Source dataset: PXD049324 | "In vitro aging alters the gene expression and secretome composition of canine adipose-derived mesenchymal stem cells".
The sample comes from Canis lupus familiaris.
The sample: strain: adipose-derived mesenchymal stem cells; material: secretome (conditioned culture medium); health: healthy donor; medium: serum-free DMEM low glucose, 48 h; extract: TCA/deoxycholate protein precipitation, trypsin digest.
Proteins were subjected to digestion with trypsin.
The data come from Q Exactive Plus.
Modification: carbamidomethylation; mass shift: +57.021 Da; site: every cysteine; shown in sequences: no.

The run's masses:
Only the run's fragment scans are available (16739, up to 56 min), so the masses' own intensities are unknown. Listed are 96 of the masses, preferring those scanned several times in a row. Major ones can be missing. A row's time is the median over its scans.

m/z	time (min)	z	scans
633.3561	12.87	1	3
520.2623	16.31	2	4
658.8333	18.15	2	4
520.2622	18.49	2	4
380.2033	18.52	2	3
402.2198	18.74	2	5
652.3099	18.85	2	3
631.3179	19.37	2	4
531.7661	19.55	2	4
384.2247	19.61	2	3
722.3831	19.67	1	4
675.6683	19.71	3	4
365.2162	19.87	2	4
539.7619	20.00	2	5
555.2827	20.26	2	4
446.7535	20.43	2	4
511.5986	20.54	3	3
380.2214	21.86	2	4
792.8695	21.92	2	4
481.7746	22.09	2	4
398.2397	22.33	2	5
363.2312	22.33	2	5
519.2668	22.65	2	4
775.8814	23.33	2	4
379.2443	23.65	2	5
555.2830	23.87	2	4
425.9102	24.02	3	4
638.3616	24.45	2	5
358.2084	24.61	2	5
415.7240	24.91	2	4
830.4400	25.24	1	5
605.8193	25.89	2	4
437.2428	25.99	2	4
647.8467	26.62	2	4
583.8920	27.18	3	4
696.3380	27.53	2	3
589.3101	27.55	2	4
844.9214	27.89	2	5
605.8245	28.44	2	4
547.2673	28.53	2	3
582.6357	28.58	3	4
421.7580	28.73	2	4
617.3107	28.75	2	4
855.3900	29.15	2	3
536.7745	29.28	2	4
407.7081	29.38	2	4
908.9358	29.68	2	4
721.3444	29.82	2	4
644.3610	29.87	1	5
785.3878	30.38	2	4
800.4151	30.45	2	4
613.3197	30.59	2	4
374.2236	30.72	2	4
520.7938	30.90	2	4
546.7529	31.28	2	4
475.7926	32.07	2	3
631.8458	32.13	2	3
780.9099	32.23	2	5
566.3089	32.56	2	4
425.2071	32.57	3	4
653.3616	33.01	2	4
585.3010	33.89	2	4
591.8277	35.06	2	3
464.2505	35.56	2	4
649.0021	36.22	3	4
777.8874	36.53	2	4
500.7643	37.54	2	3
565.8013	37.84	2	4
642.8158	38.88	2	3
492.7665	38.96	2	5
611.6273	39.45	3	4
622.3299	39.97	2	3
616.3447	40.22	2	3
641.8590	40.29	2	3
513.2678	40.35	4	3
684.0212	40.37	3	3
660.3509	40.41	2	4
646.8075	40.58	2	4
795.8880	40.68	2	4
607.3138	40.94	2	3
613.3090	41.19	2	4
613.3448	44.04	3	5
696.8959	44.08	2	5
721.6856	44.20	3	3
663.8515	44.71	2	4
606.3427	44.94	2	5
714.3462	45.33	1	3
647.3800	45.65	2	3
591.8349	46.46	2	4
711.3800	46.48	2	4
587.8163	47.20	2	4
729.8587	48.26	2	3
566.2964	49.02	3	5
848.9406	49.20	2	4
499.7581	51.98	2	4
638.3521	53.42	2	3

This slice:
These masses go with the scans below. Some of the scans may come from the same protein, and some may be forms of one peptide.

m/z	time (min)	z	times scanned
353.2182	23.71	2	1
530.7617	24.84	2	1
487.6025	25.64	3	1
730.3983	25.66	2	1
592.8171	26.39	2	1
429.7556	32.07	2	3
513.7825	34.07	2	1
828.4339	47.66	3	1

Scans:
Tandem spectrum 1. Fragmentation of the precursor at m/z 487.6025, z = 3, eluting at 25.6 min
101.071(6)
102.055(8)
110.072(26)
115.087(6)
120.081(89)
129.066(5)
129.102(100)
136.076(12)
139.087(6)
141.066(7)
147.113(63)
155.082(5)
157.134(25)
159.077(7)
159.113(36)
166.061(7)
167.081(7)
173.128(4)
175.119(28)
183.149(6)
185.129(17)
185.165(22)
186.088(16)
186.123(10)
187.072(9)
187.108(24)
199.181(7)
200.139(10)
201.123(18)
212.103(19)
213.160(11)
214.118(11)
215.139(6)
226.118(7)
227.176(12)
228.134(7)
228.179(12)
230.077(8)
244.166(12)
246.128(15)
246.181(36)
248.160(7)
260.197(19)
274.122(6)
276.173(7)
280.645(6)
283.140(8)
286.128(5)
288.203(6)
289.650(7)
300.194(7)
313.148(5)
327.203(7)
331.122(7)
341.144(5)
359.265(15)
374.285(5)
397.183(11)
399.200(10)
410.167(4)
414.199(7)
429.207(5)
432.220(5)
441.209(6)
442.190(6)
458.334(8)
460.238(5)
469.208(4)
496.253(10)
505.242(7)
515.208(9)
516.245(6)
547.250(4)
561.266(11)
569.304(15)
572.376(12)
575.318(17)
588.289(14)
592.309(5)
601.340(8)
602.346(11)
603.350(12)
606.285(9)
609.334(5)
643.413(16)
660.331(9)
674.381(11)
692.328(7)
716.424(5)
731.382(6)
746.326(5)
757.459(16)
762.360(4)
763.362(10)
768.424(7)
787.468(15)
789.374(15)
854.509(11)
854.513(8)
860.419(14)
Rank 1: FKDNTPNANVIVK with an M+1 precursor
Chance of being right: 99%
Protein: Macrophage colony-stimulating factor 1 (A0A8C0NBF9)
Fragment annotation: 120.081 (Imm-F) | 129.102 (y1-H2O) | 147.113 (y1) | 246.181 (y2) | 276.173 (b2) | 283.140 (internal PNA) | 313.148 (internal NTP) | 327.203 (internal NVI) | 331.122 (internal DNT) | 359.265 (y3) | 397.183 (internal PNAN) | 399.200 (internal NANV) | 458.334 (y4) | 496.253 (internal PNANV) | 505.242 (b4) | 572.376 (y5) | 606.285 (b5) | 609.334 (internal PNANVI) | 643.413 (y6) | 757.459 (y7) | 854.509 (y8)

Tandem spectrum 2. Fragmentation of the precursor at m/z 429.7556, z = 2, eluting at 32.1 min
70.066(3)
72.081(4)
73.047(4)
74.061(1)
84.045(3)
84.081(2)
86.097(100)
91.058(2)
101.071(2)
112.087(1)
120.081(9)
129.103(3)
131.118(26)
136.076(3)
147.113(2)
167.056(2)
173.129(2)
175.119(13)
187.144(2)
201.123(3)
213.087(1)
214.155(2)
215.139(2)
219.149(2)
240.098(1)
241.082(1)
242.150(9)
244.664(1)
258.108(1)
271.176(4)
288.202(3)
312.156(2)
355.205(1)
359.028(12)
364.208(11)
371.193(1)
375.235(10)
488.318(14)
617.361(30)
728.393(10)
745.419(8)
Rank 1: LQELSLR
Chance of being right: 98%
Protein: Macrophage colony-stimulating factor 1 (A0A8C0NBF9)
Fragment annotation: 84.045 (Imm-E-H2O) | 86.097 (Imm-L/I) | 101.071 (Imm-Q) | 112.087 (Imm-R-NH3) | 173.129 (internal LS-CO) | 175.119 (y1) | 201.123 (internal LS) | 214.155 (a2) | 240.098 (internal QE-H2O) | 242.150 (b2) | 244.664 (y4 2+) | 258.108 (internal QE) | 271.176 (y2-NH3) | 288.202 (y2) | 364.208 (y6-H2O 2+) | 371.193 (b3) | 375.235 (y3) | 488.318 (y4) | 617.361 (y5) | 728.393 (y6-NH3) | 745.419 (y6)

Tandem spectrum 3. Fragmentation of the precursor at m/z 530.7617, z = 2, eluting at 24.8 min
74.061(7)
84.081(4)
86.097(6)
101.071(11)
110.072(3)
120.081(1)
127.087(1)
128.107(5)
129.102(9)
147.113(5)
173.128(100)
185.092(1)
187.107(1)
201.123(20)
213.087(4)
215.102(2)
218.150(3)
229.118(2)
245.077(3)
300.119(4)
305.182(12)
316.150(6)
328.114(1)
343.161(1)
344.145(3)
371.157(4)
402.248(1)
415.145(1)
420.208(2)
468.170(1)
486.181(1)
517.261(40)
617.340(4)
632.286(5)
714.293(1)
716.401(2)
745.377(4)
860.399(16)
Rank 1: TVDLDPDSAK
Chance of being right: 99%
Protein: Macrophage colony-stimulating factor 1 (A0A8C0NBF9)
Fragment annotation: 74.061 (a1) | 84.081 (Imm-K-NH3) | 86.097 (Imm-L/I) | 129.102 (y1-H2O) | 147.113 (y1) | 173.128 (a2) | 185.092 (internal DP-CO) | 187.107 (internal VD-CO) | 201.123 (b2) | 213.087 (internal DP) | 215.102 (internal VD) | 218.150 (y2) | 229.118 (internal DL) | 300.119 (internal PDS) | 305.182 (y3) | 316.150 (b3) | 328.114 (internal DPD) | 344.145 (internal DLD) | 371.157 (internal PDSA) | 415.145 (internal DPDS) | 420.208 (y4) | 517.261 (y5) | 632.286 (y6) | 745.377 (y7) | 860.399 (y8)

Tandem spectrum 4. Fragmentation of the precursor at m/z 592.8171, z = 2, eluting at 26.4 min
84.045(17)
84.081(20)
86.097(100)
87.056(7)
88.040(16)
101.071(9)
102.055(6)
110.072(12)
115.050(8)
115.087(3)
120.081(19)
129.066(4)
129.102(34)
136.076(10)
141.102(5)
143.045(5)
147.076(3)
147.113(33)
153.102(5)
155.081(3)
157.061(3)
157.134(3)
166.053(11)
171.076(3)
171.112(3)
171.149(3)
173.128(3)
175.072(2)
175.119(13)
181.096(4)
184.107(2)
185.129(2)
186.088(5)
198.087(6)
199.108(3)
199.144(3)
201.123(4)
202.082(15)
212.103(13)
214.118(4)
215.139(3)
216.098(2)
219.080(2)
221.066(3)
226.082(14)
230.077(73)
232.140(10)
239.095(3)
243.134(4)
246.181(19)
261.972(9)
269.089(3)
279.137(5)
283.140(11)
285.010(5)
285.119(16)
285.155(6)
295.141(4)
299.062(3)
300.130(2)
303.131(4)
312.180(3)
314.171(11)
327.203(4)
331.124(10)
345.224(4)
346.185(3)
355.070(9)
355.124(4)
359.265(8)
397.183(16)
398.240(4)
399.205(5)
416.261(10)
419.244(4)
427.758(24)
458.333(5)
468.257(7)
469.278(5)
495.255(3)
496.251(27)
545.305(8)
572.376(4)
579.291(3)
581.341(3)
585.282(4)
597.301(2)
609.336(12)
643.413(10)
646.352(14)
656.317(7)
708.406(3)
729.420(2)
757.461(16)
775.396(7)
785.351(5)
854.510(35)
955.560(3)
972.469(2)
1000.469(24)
Rank 1: DNTPNANVIVK
Chance of being right: 99%
Protein: Macrophage colony-stimulating factor 1 (A0A8C0NBF9)
Fragment annotation: 84.081 (Imm-K-NH3) | 86.097 (Imm-L/I) | 87.056 (Imm-N) | 88.040 (a1) | 129.102 (y1-H2O) | 147.113 (y1) | 171.112 (internal TP-CO) | 181.096 (internal TP-H2O) | 184.107 (internal PN-CO) | 186.088 (internal NA) | 198.087 (internal NT-H2O) | 199.108 (internal TP) | 202.082 (a2) | 212.103 (internal PN) | 214.118 (internal NV) | 216.098 (internal NT) | 230.077 (b2) | 246.181 (y2) | 283.140 (internal PNA) | 285.155 (internal ANV) | 300.130 (internal NAN) | 303.131 (a3) | 327.203 (internal NVI) | 331.124 (b3) | 359.265 (y3) | 397.183 (internal PNAN) | 398.240 (internal ANVI) | 419.244 (y8-NH3 2+) | 427.758 (y8 2+) | 458.333 (y4) | 469.278 (y9-H2O 2+) | 496.251 (internal PNANV) | 572.376 (y5) | 609.336 (internal PNANVI) | 643.413 (y6) | 757.461 (y7) | 854.510 (y8) | 955.560 (y9)

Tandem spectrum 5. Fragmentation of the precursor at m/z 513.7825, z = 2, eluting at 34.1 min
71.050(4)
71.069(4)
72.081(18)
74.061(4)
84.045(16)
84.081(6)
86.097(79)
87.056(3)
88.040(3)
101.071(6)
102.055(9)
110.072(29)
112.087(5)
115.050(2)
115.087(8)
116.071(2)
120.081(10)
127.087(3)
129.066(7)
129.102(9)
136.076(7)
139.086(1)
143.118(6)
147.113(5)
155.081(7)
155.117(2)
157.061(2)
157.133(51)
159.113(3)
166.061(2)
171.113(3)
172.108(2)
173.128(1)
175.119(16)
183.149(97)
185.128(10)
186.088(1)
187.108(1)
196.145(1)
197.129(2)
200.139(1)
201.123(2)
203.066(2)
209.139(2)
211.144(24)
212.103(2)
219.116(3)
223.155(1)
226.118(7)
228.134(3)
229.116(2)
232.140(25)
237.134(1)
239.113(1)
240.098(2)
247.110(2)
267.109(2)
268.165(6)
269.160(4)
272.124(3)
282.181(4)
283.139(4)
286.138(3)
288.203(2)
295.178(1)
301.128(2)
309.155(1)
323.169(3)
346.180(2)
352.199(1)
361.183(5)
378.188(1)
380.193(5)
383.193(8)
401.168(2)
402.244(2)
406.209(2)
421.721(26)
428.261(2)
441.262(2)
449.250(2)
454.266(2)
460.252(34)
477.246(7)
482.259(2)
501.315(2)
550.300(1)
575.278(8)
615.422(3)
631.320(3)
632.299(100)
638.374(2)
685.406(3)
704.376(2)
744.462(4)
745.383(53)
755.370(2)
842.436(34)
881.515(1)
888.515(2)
Rank 1: ALPLGDVEGR
Chance of being right: 99%
Protein: Macrophage colony-stimulating factor 1 (A0A8C0NBF9)
Fragment annotation: 72.081 (Imm-V) | 84.045 (Imm-E-H2O) | 86.097 (Imm-L/I) | 88.040 (Imm-D) | 102.055 (Imm-E) | 112.087 (Imm-R-NH3) | 143.118 (internal LG-CO) | 157.133 (a2) | 171.113 (internal LG) | 175.119 (y1) | 183.149 (internal LP-CO) | 185.128 (b2) | 201.123 (internal VE-CO) | 211.144 (internal LP) | 229.116 (internal VE) | 232.140 (y2) | 268.165 (internal PLG) | 272.124 (internal GDV) | 282.181 (b3) | 286.138 (internal LGD) | 361.183 (y3) | 383.193 (internal PLGD) | 401.168 (internal GDVE) | 421.721 (y8 2+) | 460.252 (y4) | 482.259 (internal PLGDV) | 575.278 (y5) | 632.299 (y6) | 745.383 (y7) | 842.436 (y8)

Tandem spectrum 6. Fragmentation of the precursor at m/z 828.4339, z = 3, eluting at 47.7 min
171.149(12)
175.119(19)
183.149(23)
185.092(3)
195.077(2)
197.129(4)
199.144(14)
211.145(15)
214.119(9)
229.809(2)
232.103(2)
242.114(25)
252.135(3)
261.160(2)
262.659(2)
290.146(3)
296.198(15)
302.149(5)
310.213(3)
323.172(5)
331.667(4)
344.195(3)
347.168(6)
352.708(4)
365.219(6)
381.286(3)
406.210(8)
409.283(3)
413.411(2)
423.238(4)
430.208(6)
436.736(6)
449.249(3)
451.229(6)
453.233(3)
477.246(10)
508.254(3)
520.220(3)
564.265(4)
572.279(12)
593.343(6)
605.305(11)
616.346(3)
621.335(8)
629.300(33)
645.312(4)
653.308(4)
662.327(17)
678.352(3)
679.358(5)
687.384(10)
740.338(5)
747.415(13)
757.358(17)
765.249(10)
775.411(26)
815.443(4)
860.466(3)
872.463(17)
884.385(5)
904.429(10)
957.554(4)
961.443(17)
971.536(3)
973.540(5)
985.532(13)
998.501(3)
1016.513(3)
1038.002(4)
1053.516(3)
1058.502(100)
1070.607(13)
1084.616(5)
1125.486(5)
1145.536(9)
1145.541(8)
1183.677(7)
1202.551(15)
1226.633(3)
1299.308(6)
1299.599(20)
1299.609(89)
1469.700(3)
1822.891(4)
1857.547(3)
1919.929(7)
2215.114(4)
Rank 1: VVPLPGPPGAQGLPGSPGFQGPQGDR with an M+1 precursor
Chance of being right: 99%
Protein: Collagen IV NC1 domain-containing protein (A0A8C0PPB4)
Fragment annotation: 171.149 (a2) | 175.119 (y1) | 183.149 (internal PL-CO) | 185.092 (internal SP) | 197.129 (internal VP) | 199.144 (b2) | 211.145 (internal PL) | 242.114 (internal PGS) | 252.135 (internal PGP) | 290.146 (y2) | 296.198 (b3) | 302.149 (internal PGF) | 310.213 (internal VPL) | 323.172 (internal PPGA) | 347.168 (y3) | 365.219 (internal PLPG) | 381.286 (a4) | 406.210 (internal PGPPG) | 409.283 (b4) | 430.208 (internal PGFQ) | 451.229 (internal PPGAQ) | 477.246 (internal PGPPGA) | 508.254 (internal PPGAQG) | 564.265 (y11-H2O 2+) | 572.279 (y5) | 629.300 (y6) | 740.338 (y7-NH3) | 757.358 (y7) | 904.429 (y8) | 961.443 (y9) | 1058.502 (y10) | 1070.607 (b12) | 1145.536 (y11) | 1183.677 (b13) | 1202.551 (y12) | 1299.609 (y13) | 1469.700 (y15) | 1822.891 (y19) | 1919.929 (y20)

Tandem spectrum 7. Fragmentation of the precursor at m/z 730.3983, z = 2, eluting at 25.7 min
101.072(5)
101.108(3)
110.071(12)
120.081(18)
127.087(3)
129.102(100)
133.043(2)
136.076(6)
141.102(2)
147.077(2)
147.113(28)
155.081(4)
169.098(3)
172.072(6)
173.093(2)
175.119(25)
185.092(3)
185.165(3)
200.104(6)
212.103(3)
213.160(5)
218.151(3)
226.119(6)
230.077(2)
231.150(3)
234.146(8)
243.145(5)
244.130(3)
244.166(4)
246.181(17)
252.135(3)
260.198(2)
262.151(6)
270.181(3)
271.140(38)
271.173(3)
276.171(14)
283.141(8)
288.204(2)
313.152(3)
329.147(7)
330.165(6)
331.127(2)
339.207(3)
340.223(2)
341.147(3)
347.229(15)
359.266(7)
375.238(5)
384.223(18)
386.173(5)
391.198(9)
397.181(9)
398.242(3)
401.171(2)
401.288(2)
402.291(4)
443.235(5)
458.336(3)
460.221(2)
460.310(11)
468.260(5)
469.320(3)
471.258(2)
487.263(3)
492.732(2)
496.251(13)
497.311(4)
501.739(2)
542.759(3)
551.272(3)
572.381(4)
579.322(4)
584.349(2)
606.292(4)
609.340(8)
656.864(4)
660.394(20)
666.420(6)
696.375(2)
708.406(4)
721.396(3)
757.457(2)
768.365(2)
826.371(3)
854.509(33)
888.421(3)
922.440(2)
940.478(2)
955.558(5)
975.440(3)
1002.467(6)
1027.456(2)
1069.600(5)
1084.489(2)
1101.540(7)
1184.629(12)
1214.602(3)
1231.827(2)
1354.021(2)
Against scan 4, this peptide measures about 275.16 Da heavier. The peaks in common include scan 4's y1, y2, y3, y4, y5, y7, y8 and y9. Shifted by that mass: that scan's b3 to 606.292 (b5 here).
Rank 1: FKDNTPNANVIVK
Chance of being right: 99%
Protein: Macrophage colony-stimulating factor 1 (A0A8C0NBF9)
Fragment annotation: 101.108 (Imm-K) | 120.081 (Imm-F) | 129.102 (y1-H2O) | 147.113 (y1) | 246.181 (y2) | 276.171 (b2) | 283.141 (internal PNA) | 313.152 (internal NTP) | 331.127 (internal DNT) | 359.266 (y3) | 391.198 (b3) | 397.181 (internal PNAN) | 398.242 (internal ANVI) | 458.336 (y4) | 492.732 (b9-H2O 2+) | 496.251 (internal PNANV) | 501.739 (b9 2+) | 542.759 (b10-NH3 2+) | 551.272 (b10 2+) | 572.381 (y5) | 606.292 (b5) | 609.340 (internal PNANVI) | 656.864 (y12 2+) | 721.396 (parent-H2O 2+) | 757.457 (y7) | 854.509 (y8) | 888.421 (b8) | 955.558 (y9) | 1002.467 (b9) | 1069.600 (y10) | 1101.540 (b10) | 1184.629 (y11)

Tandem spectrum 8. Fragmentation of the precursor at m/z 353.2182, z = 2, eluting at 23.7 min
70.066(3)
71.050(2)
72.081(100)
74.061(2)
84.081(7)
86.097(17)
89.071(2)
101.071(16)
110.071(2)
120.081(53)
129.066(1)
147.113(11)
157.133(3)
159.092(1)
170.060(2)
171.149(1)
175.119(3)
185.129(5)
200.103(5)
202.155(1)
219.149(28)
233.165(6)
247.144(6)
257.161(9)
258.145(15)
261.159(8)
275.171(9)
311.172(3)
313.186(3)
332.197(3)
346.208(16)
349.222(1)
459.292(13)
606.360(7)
Rank 1: VFLAGAK
Chance of being right: 95%
Protein: Solute carrier family 7 member 8 (SLC7A8, A0A8I3MNR6)
Fragment annotation: 72.081 (Imm-V) | 84.081 (Imm-K-NH3) | 86.097 (Imm-L/I) | 101.071 (internal AG-CO) | 120.081 (Imm-F) | 129.066 (internal AG) | 147.113 (y1) | 157.133 (internal LA-CO) | 185.129 (internal LA) | 200.103 (internal AGA) | 219.149 (a2) | 233.165 (internal FL-CO) | 247.144 (b2) | 257.161 (y3-H2O) | 258.145 (y3-NH3) | 261.159 (internal FL) | 275.171 (y3) | 313.186 (internal LAGA) | 332.197 (internal FLA) | 346.208 (y4) | 459.292 (y5) | 606.360 (y6)

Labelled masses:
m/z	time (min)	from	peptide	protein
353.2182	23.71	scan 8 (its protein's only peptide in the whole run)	VFLAGAK	SLC7A8 (rests on one peptide)
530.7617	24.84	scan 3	TVDLDPDSAK	Macrophage colony-stimulating factor 1 (A0A8C0NBF9)
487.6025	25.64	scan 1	FKDNTPNANVIVK with an M+1 precursor	Macrophage colony-stimulating factor 1 (A0A8C0NBF9)
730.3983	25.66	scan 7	FKDNTPNANVIVK	Macrophage colony-stimulating factor 1 (A0A8C0NBF9)
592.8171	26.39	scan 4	DNTPNANVIVK	Macrophage colony-stimulating factor 1 (A0A8C0NBF9)
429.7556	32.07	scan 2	LQELSLR	Macrophage colony-stimulating factor 1 (A0A8C0NBF9)
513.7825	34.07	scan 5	ALPLGDVEGR	Macrophage colony-stimulating factor 1 (A0A8C0NBF9)
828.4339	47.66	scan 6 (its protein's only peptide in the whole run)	VVPLPGPPGAQGLPGSPGFQGPQGDR with an M+1 precursor	Collagen IV NC1 domain-containing protein (A0A8C0PPB4) (rests on one peptide)

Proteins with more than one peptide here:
- Scans 1, 2, 3, 4, 5 and 7: 5 peptides of Macrophage colony-stimulating factor 1 (A0A8C0NBF9). These scans cover residues 524-543, 668-677 and 862-871 of its 983 residues.